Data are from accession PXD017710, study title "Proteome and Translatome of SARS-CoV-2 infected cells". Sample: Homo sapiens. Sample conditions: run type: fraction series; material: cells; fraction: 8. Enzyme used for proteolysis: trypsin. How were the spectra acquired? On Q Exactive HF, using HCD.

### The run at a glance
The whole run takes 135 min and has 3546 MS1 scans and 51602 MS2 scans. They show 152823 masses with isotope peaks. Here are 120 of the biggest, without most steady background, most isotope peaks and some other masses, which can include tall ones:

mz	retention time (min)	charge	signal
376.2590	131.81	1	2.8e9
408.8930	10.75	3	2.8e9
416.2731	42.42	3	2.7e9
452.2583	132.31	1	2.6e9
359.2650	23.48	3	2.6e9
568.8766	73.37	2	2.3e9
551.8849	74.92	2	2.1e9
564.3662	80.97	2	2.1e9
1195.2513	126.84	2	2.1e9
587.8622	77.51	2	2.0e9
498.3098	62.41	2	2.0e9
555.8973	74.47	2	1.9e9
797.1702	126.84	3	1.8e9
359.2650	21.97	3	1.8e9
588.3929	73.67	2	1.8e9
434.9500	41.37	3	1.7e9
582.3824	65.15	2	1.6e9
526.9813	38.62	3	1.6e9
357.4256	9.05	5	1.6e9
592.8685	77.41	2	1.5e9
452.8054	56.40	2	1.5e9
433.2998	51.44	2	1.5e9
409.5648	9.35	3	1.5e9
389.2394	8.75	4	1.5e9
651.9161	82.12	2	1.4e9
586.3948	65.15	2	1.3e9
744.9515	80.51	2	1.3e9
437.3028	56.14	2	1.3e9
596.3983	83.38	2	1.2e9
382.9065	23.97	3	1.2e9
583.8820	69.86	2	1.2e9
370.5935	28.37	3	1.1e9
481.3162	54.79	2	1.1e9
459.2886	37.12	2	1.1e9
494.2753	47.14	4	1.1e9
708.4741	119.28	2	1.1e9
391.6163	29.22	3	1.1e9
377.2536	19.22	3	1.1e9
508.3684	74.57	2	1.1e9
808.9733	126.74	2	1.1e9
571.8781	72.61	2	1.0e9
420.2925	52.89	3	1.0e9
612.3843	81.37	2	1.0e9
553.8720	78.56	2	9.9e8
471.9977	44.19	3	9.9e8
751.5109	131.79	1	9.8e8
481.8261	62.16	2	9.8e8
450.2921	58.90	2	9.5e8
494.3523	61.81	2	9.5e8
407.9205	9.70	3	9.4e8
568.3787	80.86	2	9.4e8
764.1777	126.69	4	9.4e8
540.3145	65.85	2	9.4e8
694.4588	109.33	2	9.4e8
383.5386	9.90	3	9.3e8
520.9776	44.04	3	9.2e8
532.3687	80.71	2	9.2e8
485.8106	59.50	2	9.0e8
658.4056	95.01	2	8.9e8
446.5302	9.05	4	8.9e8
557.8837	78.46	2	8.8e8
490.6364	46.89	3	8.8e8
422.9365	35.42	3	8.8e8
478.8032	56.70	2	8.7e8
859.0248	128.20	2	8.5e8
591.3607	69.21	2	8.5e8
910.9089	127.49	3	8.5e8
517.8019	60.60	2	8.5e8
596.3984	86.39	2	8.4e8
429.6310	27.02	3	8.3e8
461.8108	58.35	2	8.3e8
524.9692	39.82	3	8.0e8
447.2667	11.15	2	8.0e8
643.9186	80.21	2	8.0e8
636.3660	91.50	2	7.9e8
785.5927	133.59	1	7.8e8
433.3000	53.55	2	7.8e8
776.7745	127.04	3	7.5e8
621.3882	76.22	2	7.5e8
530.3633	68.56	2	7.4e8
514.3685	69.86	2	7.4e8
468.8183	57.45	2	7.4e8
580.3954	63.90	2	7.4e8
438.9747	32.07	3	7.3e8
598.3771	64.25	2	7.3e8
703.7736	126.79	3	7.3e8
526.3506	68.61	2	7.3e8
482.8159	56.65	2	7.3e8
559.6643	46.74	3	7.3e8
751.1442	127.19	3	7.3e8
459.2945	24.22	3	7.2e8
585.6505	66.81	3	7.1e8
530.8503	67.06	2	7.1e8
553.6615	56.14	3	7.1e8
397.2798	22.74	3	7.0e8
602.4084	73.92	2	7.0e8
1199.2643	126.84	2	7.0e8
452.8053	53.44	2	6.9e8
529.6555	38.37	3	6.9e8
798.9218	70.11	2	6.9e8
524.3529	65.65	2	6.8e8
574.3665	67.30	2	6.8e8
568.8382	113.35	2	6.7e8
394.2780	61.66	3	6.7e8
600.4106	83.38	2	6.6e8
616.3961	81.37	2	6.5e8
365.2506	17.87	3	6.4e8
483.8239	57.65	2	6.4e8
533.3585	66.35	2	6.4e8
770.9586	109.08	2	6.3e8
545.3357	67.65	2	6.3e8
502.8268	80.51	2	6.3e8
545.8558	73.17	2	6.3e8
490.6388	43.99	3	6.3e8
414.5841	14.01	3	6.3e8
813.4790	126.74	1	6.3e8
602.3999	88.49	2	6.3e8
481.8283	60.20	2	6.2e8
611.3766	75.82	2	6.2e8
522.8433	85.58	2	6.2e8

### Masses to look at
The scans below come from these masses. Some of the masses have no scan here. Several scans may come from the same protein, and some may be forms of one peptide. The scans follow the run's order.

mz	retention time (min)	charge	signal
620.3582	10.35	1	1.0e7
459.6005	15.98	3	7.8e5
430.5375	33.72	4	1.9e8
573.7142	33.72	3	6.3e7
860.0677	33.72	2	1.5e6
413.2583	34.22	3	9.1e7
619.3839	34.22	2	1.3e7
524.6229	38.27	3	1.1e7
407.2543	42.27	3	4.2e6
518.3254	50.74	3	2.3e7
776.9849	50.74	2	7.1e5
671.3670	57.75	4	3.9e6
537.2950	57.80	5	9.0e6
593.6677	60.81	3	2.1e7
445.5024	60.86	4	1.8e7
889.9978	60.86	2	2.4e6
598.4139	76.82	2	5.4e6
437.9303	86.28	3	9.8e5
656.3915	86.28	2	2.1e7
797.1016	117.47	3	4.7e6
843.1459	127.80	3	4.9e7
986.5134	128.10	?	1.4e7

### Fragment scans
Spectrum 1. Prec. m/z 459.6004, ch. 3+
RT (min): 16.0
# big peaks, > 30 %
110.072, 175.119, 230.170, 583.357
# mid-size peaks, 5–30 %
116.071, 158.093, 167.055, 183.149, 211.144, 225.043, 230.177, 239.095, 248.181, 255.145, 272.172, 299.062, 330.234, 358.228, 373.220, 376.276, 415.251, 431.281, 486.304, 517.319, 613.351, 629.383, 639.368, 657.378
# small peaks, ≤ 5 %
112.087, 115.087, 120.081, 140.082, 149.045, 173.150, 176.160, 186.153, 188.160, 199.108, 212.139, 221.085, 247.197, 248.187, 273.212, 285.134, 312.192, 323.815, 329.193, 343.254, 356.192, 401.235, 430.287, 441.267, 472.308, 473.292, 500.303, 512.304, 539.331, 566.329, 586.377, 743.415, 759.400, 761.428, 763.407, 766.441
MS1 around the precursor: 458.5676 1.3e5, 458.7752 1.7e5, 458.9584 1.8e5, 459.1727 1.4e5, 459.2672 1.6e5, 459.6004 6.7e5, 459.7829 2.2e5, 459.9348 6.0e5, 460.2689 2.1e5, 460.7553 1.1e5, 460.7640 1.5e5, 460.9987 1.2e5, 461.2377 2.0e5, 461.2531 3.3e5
Sequence: [TMT6plex]-QTPTHPLTPR
Posterior probability: 0.99
From: Origin recognition complex subunit 1 (ORC1, Q13415)
Annotated peaks: immonium H 110.072; tag ion 230.170; y5 583.357; y1 175.119; y2-NH3 255.145; b1 358.228; b4 657.378; y4 486.304; int PL-CO 183.149; y1-NH3 158.093; a4 629.383; b4-H2O 639.368; y3 373.220; y2 272.172; int PL 211.144; a1 330.234; a2 431.281; immonium R-NH3 112.087; int TP 199.108; y3-NH3 356.192; b2-H2O 441.267; y5-NH3 566.329; int PLT 312.192

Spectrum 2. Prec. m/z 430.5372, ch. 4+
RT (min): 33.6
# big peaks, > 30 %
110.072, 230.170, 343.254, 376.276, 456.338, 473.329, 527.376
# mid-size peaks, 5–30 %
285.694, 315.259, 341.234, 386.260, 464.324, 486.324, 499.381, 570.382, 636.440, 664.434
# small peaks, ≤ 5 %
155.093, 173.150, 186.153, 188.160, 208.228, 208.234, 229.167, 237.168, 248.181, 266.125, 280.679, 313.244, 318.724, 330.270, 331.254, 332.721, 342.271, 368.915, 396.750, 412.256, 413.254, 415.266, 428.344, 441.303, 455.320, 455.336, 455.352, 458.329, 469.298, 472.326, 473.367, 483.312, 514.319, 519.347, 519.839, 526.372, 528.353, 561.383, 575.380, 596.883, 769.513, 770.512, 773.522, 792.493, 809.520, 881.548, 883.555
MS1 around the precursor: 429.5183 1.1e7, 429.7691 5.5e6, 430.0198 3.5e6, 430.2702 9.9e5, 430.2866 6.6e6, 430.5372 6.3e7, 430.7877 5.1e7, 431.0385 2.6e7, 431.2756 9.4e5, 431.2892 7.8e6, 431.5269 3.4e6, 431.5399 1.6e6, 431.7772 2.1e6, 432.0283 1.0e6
Sequence: [TMT6plex]-LLAHQK[TMT6plex]PPK[TMT6plex]
Posterior probability: 0.99
From: ATP-dependent 6-phosphofructokinase, liver type (PFKL, P17858)
Annotated peaks: tag ion 230.170; immonium H 110.072; b3 527.376; b2 456.338; y2 473.329; y1 376.276; b1 343.254; y3 570.382; b4 664.434; y4++ 464.324; a1 315.259; a4 636.440; int QK[TMT6plex] 486.324; y3++ 285.694; a3 499.381; a2 428.344; y5-NH3++ 519.839; y5++ 528.353; b5++ 396.750; b4++ 332.721; y2++ 237.168; b5 792.493; y2-H2O 455.320; int HQ 266.125; b6++ 575.380; y6++ 596.883; int QK[TMT6plex]-CO 458.329

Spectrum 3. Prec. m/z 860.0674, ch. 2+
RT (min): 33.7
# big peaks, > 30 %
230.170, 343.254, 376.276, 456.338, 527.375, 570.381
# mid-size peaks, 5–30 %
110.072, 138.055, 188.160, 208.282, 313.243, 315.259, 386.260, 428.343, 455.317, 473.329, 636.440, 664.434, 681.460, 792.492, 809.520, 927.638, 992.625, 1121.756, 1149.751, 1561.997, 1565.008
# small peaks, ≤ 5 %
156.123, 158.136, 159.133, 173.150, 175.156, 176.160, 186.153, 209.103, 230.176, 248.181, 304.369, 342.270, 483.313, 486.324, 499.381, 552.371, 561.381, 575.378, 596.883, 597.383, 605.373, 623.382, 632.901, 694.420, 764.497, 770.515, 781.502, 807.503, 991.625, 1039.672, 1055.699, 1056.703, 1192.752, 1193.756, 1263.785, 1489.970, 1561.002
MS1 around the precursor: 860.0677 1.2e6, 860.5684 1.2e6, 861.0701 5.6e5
The same neutral mass as scan 2, in a different charge state and at about the same time. Recurring here: scan 2's b3, b4, b5, b6++, y1, y2, y3 and y6++.
Sequence: [TMT6plex]-LLAHQK[TMT6plex]PPK[TMT6plex]
Posterior probability: 0.99
From: ATP-dependent 6-phosphofructokinase, liver type (PFKL, P17858)
Annotated peaks: tag ion 230.170; y3 570.381; y1 376.276; b2 456.338; b3 527.375; b1 343.254; y2 473.329; b5 792.492; b4 664.434; a1 315.259; y4 927.638; b6 1149.751; a4 636.440; immonium H 110.072; a6 1121.756; a2 428.343; y2-H2O 455.317; b6++ 575.378; int QK[TMT6plex] 486.324; a3 499.381; y6 isotope 1193.756; int AHQK[TMT6plex] 694.420; y6++ isotope 597.383; y3-H2O 552.371; y6 1192.752; int HQK[TMT6plex] 623.382; y6++ 596.883; y7 1263.785; a5 764.497; y5 isotope 1056.703; int AH 209.103; y5 1055.699

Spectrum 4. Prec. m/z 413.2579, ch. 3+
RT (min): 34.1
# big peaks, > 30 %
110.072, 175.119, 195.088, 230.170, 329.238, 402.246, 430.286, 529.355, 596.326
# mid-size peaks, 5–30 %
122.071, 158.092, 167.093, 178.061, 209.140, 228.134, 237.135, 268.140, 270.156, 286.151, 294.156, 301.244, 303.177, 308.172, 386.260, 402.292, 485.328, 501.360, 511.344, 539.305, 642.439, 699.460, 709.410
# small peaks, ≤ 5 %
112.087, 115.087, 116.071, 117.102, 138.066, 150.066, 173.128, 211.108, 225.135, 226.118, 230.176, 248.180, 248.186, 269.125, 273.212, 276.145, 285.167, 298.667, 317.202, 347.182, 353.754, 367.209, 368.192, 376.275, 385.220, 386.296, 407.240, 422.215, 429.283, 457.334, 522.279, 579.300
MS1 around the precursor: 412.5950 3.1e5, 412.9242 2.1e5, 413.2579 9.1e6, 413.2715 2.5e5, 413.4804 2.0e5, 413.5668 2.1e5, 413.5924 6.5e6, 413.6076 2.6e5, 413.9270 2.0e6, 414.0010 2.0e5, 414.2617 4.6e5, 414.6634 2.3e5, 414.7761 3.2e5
Sequence: [TMT6plex]-VTVLGHVQR
Posterior probability: 0.99
From: ATP-dependent 6-phosphofructokinase, liver type (PFKL, P17858) (or a close relative)
Annotated peaks: b2 430.286; immonium H 110.072; y3 402.246; b1 329.238; b3 529.355; y1 175.119; tag ion 230.170; y5 596.326; int GH 195.088; a3 501.360; a1 301.244; y2 303.177; y4++ 270.156; b5 699.460; int GHV 294.156; y6 709.410; y2-NH3 286.151; b4 642.439; b3-H2O 511.344; y4 539.305; a2 402.292; int HV-CO 209.140; int GH-CO 167.093; int VQ 228.134; int HV 237.135; int LGH 308.172; y1-NH3 158.092; y3-NH3 385.220; immonium R-NH3 112.087; y5++ 298.667; y5-NH3 579.300; int GHVQ 422.215; y4-NH3 522.279; int VLGH 407.240; y2-H2O 285.167

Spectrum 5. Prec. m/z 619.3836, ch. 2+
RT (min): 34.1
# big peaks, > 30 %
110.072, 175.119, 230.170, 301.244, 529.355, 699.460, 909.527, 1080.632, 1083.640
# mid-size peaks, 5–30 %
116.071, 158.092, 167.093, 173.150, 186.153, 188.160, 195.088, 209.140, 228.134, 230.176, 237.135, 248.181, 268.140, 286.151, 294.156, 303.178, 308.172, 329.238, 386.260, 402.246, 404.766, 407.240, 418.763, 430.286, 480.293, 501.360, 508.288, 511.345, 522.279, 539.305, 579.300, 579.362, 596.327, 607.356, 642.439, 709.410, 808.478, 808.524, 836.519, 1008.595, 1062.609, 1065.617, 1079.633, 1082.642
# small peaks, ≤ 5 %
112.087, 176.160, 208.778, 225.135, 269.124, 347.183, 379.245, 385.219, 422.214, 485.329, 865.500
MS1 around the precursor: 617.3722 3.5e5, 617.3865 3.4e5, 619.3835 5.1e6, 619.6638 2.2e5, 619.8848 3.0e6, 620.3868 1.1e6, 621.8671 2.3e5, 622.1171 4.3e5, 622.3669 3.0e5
Same neutral mass as scan 4, in a different charge state and at about the same time. Recurring here: that scan's b4, b5, y1, y2, y3, y4, y5 and y6.
Sequence: [TMT6plex]-VTVLGHVQR
Posterior probability: 0.99
From: ATP-dependent 6-phosphofructokinase, liver type (PFKL, P17858) (or a close relative)
Annotated peaks: tag ion 230.170; b5 699.460; immonium H 110.072; y1 175.119; y8 909.527; a1 301.244; b3 529.355; b4 642.439; b1 329.238; b2 430.286; b6++ 418.763; b6 836.519; y6 709.410; y5 596.327; a6 808.524; int GH 195.088; y2-NH3 286.151; y7 808.478; int GHV 294.156; int LGH 308.172; int GH-CO 167.093; a3 501.360; int VLGH 407.240; y2 303.178; int HV 237.135; y5-NH3 579.300; y4-NH3 522.279; y3 402.246; y1-NH3 158.092; int VQ 228.134; int HV-CO 209.140; y4 539.305; b3-H2O 511.345; y3-NH3 385.219; immonium R-NH3 112.087; int GHVQ 422.214

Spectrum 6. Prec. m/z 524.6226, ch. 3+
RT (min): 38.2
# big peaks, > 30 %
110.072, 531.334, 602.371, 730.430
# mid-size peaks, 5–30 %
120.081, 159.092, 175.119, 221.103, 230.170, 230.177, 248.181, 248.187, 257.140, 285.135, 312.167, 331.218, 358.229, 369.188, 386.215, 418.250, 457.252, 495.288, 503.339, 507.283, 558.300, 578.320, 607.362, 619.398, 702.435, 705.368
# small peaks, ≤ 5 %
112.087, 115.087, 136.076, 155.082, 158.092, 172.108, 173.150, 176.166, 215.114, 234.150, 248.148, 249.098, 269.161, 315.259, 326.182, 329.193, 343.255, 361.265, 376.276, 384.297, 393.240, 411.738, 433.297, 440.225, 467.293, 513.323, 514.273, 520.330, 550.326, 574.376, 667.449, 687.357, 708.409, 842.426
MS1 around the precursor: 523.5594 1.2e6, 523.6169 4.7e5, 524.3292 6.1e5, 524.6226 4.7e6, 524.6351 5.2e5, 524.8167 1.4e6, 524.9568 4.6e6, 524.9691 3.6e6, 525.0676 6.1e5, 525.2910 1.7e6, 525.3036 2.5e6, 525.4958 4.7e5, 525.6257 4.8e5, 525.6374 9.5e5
Sequence: [TMT6plex]-TSLAQHFTAGPGR
Posterior probability: 0.99
From: tRNA (uracil-5-)-methyltransferase homolog A (TRMT2A, Q8IZ69)
Annotated peaks: immonium H 110.072; b4 602.371; b3 531.334; b5 730.430; tag ion 230.170; y6 558.300; y7 705.368; b2 418.250; y3-NH3 312.167; y5 457.252; immonium F 120.081; y4-NH3 369.188; a3 503.339; a5 702.435; y1 175.119; y4 386.215; b1 331.218; int HF-CO 257.140; int HF 285.135; a4 574.376; y8 842.426; int GP 155.082; y1-NH3 158.092; b3-H2O 513.323; y7-H2O 687.357; immonium R-NH3 112.087; y3 329.193; y5-NH3 440.225; y2-NH3 215.114

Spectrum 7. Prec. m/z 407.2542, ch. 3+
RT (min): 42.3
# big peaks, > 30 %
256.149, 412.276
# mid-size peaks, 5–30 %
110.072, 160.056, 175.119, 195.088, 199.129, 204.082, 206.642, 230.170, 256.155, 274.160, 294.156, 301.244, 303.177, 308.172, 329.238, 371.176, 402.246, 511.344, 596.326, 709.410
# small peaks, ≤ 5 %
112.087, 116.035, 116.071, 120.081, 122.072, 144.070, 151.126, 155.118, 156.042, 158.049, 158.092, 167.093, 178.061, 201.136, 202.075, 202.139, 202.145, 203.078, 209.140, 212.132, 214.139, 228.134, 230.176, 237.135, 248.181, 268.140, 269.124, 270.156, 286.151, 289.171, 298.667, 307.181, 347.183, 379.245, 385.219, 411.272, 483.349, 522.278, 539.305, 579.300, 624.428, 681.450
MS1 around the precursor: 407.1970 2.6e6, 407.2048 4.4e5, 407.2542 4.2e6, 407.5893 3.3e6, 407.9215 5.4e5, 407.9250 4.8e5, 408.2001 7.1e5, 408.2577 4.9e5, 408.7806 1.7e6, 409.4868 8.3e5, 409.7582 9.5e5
Compared with scan 4, the neutral mass is about 18.01 Da lighter. Recurring here: that scan's y1, y2, y3, y4, y4++, y5, y5++ and y6. Shifted by that mass: scan 4's b2 to 412.276, b3 to 511.344, b4 to 624.428, b5 to 681.450.
Sequence: [TMT6plex]-VT[Dehydrated]VLGHVQR
Posterior probability: 0.90
From: ATP-dependent 6-phosphofructokinase, liver type (PFKL, P17858) (or a close relative)
Annotated peaks: b2 412.276; immonium H 110.072; tag ion 230.170; b3 511.344; y3 402.246; y1 175.119; int GH 195.088; y5 596.326; a1 301.244; b1 329.238; y2 303.177; y6 709.410; int GHV 294.156; int LGH 308.172; int HV-CO 209.140; y4++ 270.156; y2-NH3 286.151; int GH-CO 167.093; y4 539.305; a3 483.349; int HV 237.135; int VQ 228.134; b5 681.450; b4 624.428; y1-NH3 158.092; y3-NH3 385.219; y5++ 298.667; immonium R-NH3 112.087; y5-NH3 579.300; y4-NH3 522.278

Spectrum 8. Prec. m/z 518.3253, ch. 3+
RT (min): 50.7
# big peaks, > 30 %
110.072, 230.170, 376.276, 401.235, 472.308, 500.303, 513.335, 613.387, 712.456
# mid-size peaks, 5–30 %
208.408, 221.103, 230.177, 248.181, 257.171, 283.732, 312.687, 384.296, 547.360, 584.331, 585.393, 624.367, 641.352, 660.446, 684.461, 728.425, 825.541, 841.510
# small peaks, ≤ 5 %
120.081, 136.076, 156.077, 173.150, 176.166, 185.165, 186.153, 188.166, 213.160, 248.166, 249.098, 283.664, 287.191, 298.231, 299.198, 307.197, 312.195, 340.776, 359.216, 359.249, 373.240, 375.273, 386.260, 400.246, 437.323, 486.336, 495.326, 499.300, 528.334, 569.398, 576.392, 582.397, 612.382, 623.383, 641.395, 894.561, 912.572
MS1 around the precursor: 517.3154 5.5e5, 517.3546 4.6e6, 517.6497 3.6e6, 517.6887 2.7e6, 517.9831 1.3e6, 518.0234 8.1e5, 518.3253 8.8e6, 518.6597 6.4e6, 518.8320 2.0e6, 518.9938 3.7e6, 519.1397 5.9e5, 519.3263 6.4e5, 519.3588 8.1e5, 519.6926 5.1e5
Sequence: [TMT6plex]-GNVLVLSQHK[TMT6plex]
Posterior probability: 0.99
From: Pumilio homolog 1 (PUM1, Q14671)
Annotated peaks: b3 500.303; b4 613.387; immonium H 110.072; y1 376.276; tag ion 230.170; b5 712.456; y2 513.335; a3 472.308; b2 401.235; y2++ 257.171; y4 728.425; a4 585.393; y3-NH3 624.367; a5 684.461; y3-NH3++ 312.687; b6 825.541; y5 841.510; a2 373.240; b7-H2O 894.561; b1 287.191; y3 641.395; b7 912.572; int VL 213.160; y3-H2O 623.383; int VL-CO 185.165; y1-NH3 359.249; y2-H2O 495.326

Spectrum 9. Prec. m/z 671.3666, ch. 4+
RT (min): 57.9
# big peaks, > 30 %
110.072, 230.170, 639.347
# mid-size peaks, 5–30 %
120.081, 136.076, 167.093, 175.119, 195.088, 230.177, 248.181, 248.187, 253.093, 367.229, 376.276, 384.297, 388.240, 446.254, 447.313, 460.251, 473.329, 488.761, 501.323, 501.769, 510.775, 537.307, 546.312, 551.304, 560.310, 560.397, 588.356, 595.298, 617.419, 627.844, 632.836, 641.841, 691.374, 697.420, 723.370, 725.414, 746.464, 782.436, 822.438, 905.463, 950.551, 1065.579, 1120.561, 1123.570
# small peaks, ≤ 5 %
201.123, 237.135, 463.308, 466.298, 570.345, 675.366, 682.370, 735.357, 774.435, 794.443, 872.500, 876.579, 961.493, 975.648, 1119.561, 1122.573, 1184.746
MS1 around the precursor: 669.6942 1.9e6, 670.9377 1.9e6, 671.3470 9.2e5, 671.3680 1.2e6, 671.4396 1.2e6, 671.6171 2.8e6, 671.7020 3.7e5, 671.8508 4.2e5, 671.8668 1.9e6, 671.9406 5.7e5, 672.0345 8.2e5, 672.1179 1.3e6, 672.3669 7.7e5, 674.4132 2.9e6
Sequence: [TMT6plex]-TGISHGHTVYVVHDGFEGLAK[TMT6plex]
Posterior probability: 0.99
From: ATP-dependent 6-phosphofructokinase, liver type (PFKL, P17858)
Annotated peaks: immonium H 110.072; tag ion 230.170; y1 376.276; y2 447.313; b8-H2O++ 501.769; y4 617.419; b10++ 641.841; b4 588.356; b9-H2O++ 551.304; b6 782.436; int HD 253.093; b3 501.323; b9++ 560.310; immonium F 120.081; b7++ 460.251; b5 725.414; b8++ 510.775; immonium Y 136.076; int HG-CO 167.093; int HG 195.088; y5 746.464; y7 950.551; b11++ 691.374; b10-H2O++ 632.836; a3 473.329; a5 697.420; y3 560.397; b2 388.240; y8 1065.579; int IS 201.123; b11-H2O++ 682.370; b4-H2O 570.345; int VH 237.135

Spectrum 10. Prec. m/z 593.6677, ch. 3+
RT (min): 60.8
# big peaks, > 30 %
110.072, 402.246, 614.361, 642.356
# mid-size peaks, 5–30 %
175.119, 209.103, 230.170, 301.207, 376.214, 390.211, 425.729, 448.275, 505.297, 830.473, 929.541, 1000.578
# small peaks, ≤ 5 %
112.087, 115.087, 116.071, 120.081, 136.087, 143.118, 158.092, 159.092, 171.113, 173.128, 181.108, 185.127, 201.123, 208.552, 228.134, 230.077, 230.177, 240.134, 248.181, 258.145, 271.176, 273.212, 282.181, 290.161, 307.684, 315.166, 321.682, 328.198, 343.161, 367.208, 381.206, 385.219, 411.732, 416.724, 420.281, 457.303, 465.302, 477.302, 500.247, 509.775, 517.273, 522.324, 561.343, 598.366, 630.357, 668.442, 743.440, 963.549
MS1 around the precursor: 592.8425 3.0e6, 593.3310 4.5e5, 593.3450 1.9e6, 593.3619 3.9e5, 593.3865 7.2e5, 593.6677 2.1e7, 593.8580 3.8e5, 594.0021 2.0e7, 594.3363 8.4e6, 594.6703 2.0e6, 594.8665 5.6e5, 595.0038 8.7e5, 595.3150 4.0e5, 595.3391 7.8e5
Sequence: [TMT6plex]-AFGHHAVSLLDGGLR
Posterior probability: 0.99
From: 3-mercaptopyruvate sulfurtransferase (MPST, P25325)
Annotated peaks: immonium H 110.072; b4 642.356; y4 402.246; a4 614.361; b3 505.297; y1 175.119; y9 929.541; y8 830.473; b5++ 390.211; y10 1000.578; b2 448.275; b1 301.207; int HA 209.103; tag ion 230.170; b6++ 425.729; int HA-CO 181.108; y1-NH3 158.092; b5-H2O++ 381.206; y4-NH3 385.219; a1 273.212; y6 630.357; y7 743.440; a2 420.281; b8-H2O++ 509.775; int AV-CO 143.118; y5 517.273; int DGG 230.077; b6-H2O++ 416.724; y2-NH3 271.176; a3 477.302; int LDGG 343.161; int SL-CO 173.128; int SL 201.123; immonium R-NH3 112.087; y5-NH3 500.247; immonium F 120.081; y3-NH3 328.198; int AVS 258.145; int AV 171.113; b4++ 321.682; int GGL 228.134; int AVS-H2O 240.134

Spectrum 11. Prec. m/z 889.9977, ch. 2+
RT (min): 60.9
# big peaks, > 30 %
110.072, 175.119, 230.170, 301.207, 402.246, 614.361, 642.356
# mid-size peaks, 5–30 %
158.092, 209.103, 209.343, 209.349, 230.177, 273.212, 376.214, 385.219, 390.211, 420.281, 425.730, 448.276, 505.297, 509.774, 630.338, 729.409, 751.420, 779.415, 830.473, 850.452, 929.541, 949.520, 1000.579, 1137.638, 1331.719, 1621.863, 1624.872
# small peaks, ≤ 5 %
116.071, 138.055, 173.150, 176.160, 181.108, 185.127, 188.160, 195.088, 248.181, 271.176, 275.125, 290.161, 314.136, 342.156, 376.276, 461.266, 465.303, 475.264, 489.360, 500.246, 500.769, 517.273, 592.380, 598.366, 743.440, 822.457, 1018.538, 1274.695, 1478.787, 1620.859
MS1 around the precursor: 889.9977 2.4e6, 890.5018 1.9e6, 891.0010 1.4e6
The same neutral mass as scan 10, in a different charge state and at about the same time. Shared peaks include scan 10's b4, y1, y4, y5, y7, y8, y9 and y10.
Sequence: [TMT6plex]-AFGHHAVSLLDGGLR
Posterior probability: 0.99
From: 3-mercaptopyruvate sulfurtransferase (MPST, P25325)
Annotated peaks: y4 402.246; tag ion 230.170; immonium H 110.072; b4 642.356; b1 301.207; a4 614.361; y1 175.119; b3 505.297; y10 1000.579; b2 448.276; b5 779.415; y11 1137.638; a1 273.212; a5 751.420; y9 929.541; b6 850.452; b8-H2O++ 509.774; int HA 209.103; y4-NH3 385.219; y8 830.473; a2 420.281; y1-NH3 158.092; b7 949.520; y13 1331.719; y5-NH3 500.246; y2-NH3 271.176; y7 743.440; y5 517.273; int GH 195.088; b8-H2O 1018.538; int FGH 342.156; int HA-CO 181.108; int HH 275.125; y14 1478.787; y12 1274.695; b7++ 475.264; a6 822.457

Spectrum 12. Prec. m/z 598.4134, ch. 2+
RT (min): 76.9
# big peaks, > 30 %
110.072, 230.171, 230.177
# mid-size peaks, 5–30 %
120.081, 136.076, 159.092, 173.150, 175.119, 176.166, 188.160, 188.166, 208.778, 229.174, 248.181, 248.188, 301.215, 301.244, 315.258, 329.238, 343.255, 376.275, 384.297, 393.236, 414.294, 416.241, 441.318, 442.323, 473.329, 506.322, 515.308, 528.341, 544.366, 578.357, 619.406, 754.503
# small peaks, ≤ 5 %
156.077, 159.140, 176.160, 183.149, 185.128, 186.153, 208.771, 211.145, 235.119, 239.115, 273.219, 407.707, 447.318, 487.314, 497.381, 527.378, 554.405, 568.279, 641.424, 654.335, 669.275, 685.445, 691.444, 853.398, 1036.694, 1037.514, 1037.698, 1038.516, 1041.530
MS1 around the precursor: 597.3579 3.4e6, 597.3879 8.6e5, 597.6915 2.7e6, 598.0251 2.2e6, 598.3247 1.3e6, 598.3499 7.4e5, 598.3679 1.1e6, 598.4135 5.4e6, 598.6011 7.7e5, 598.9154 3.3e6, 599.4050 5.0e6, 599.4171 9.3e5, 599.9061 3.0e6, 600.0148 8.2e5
Sequence: [TMT6plex]-VIPLAPK[TMT6plex]
Posterior probability: 0.90
From: Origin recognition complex subunit 1 (ORC1, Q13415)
Annotated peaks: tag ion 230.171; b1 329.238; y2 473.329; y1 376.275; a1 301.244; b2 442.323; y5 754.503; y3 544.366

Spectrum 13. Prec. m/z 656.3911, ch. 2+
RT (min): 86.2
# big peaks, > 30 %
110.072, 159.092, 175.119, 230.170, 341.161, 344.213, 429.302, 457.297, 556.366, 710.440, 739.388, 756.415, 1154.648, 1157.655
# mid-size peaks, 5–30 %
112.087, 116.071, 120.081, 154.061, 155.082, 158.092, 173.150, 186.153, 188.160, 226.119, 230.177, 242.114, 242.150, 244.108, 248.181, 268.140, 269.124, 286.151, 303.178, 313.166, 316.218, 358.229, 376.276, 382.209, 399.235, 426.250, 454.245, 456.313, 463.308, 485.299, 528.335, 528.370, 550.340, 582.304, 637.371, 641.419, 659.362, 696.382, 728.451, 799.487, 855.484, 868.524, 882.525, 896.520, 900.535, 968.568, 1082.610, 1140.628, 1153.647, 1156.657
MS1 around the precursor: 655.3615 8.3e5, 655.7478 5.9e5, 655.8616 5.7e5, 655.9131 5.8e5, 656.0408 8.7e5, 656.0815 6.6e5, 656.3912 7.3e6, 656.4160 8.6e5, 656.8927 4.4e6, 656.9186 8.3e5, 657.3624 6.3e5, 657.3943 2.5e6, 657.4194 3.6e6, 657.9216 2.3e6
Sequence: [TMT6plex]-NIVPGWLQR
Posterior probability: 0.99
From: Nuclear pore complex protein Nup153 (NUP153, P49790)
Annotated peaks: tag ion 230.170; b2 457.297; b3 556.366; b1 344.213; immonium W 159.092; y6 756.415; y1 175.119; int PGW 341.161; a2 429.302; b5 710.440; y6-NH3 739.388; int PGWL 454.245; y7 855.484; a1 316.218; y2-NH3 286.151; y8 968.568; a6 868.524; b6 896.520; y1-NH3 158.092; a3 528.370; y2 303.178; int PG 155.082; int PGWLQ 582.304; int LQ 242.150; y3-NH3 399.235; immonium R-NH3 112.087; int GW 244.108; y5 659.362

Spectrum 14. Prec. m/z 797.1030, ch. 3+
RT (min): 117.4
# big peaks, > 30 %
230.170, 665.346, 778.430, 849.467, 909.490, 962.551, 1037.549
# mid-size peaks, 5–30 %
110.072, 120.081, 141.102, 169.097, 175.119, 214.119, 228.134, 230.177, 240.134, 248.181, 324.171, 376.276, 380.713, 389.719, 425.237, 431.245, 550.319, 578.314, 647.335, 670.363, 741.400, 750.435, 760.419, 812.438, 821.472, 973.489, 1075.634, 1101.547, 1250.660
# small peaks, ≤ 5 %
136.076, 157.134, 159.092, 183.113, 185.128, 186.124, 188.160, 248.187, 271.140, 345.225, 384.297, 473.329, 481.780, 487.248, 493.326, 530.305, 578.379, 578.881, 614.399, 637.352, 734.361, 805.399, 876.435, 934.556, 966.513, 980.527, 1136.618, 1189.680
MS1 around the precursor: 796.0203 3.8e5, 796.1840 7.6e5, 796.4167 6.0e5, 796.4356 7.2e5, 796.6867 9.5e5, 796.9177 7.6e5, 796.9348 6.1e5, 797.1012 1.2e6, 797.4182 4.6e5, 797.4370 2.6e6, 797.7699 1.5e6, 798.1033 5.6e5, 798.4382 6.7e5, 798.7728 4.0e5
Sequence: [TMT6plex]-SNFSLAILNVGAPAAGM[Oxidation]NAAVR
Posterior probability: 0.99
From: ATP-dependent 6-phosphofructokinase, liver type (PFKL, P17858)
Annotated peaks: b6 849.467; y10-CH4SO 909.490; b5 778.430; b4 665.346; y12-CH4SO 1037.549; b7 962.551; tag ion 230.170; b4-H2O 647.335; y1 175.119; immonium F 120.081; y8-CH4SO 741.400; int AP 169.097; int AP-CO 141.102; b3 578.314; y7-CH4SO 670.363; y9-CH4SO 812.438; a5 750.435; y10 973.489; int LN 228.134; int NV 214.119; b5-H2O 760.419; b8 1075.634; b2 431.245; a3 550.319; int APA 240.134; y12 1101.547; a6 821.472; y14-CH4SO 1250.660; y11-CH4SO 980.527; int NV-CO 186.124; y9 876.435; y8 805.399; y13-CH4SO 1136.618; y3 345.225; int LA 185.128; y5 530.305; a7 934.556; y7 734.361; int LA-CO 157.134; a4 637.352; b9 1189.680; int NVG 271.140; y10++ 487.248

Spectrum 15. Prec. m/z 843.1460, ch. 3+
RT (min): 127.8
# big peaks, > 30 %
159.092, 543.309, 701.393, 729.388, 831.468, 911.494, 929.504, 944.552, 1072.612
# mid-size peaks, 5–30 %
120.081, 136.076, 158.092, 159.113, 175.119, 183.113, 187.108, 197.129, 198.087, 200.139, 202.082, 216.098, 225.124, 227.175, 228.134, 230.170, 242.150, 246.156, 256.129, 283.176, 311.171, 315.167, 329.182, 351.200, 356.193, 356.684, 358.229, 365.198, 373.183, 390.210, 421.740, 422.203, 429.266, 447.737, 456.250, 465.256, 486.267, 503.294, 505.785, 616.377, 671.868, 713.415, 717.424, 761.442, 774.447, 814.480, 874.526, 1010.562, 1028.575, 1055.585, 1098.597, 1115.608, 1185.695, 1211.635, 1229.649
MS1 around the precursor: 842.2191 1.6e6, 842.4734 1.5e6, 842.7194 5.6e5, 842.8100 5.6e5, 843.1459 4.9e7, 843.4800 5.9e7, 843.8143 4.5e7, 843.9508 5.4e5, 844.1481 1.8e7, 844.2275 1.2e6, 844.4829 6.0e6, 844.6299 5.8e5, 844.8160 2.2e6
Sequence: [TMT6plex]-QANWLSVSNIIQLGGTIIGSAR
Posterior probability: 0.99
From: ATP-dependent 6-phosphofructokinase, liver type (PFKL, P17858)
Annotated peaks: b4 729.388; y9 831.468; b3 543.309; b6-H2O 911.494; b6 929.504; y10 944.552; y11 1072.612; immonium W 159.092; a4 701.393; y12 1185.695; y1 175.119; b9 1229.649; y4 390.210; y8 774.447; int SV-CO 159.113; int SN 202.082; y5 503.294; tag ion 230.170; b1 358.229; b2 429.266; int LGGT 329.182; int SV 187.108; b7-H2O 1010.562; b7 1028.575; int IQ 242.150; int SNI 315.167; y11-NH3 1055.585; y4-NH3 373.183; int GGT-H2O 198.087; int NI 228.134; y1-NH3 158.092; int QLGG 356.193; y6 616.377; y5-NH3 486.267; b8 1115.608; int GGT 216.098; int NI-CO 200.139; y2 246.156; b9-H2O 1211.635; y7 717.424; int II 227.175

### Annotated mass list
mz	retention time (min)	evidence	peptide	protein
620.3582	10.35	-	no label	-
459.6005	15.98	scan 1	[TMT6plex]-QTPTHPLTPR	ORC1
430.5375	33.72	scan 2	[TMT6plex]-LLAHQK[TMT6plex]PPK[TMT6plex]	PFKL
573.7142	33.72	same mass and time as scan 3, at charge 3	[TMT6plex]-LLAHQK[TMT6plex]PPK[TMT6plex]	PFKL
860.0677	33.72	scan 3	[TMT6plex]-LLAHQK[TMT6plex]PPK[TMT6plex]	PFKL
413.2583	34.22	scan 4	[TMT6plex]-VTVLGHVQR	PFKL (or a close relative)
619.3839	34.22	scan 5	[TMT6plex]-VTVLGHVQR	PFKL (or a close relative)
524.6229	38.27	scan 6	[TMT6plex]-TSLAQHFTAGPGR	TRMT2A
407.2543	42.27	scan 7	[TMT6plex]-VT[Dehydrated]VLGHVQR	PFKL (or a close relative)
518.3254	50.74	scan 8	[TMT6plex]-GNVLVLSQHK[TMT6plex]	PUM1
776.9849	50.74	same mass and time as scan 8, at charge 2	[TMT6plex]-GNVLVLSQHK[TMT6plex]	PUM1
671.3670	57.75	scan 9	[TMT6plex]-TGISHGHTVYVVHDGFEGLAK[TMT6plex]	PFKL
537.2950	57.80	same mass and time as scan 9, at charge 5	[TMT6plex]-TGISHGHTVYVVHDGFEGLAK[TMT6plex]	PFKL
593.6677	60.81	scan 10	[TMT6plex]-AFGHHAVSLLDGGLR	MPST
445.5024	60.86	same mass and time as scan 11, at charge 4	[TMT6plex]-AFGHHAVSLLDGGLR	MPST
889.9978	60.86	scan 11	[TMT6plex]-AFGHHAVSLLDGGLR	MPST
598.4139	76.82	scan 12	[TMT6plex]-VIPLAPK[TMT6plex]	ORC1
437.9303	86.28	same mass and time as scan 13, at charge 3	[TMT6plex]-NIVPGWLQR	NUP153
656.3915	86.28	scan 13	[TMT6plex]-NIVPGWLQR	NUP153
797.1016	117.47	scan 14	[TMT6plex]-SNFSLAILNVGAPAAGM[Oxidation]NAAVR	PFKL
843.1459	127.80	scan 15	[TMT6plex]-QANWLSVSNIIQLGGTIIGSAR	PFKL
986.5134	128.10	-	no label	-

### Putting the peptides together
- Scans 1 and 12: 2 peptides of Origin recognition complex subunit 1 (ORC1, Q13415). These scans cover residues 135-141 and 223-232 of its 861 residues.
- Scans 2, 3, 4, 5, 7, 9, 14 and 15: 5 peptides of ATP-dependent 6-phosphofructokinase, liver type (PFKL, P17858). These scans cover residues 67-88, 293-301, 387-395, 398-419 and 424-444 of its 780 residues. 1 of the peptides could also come from a close relative.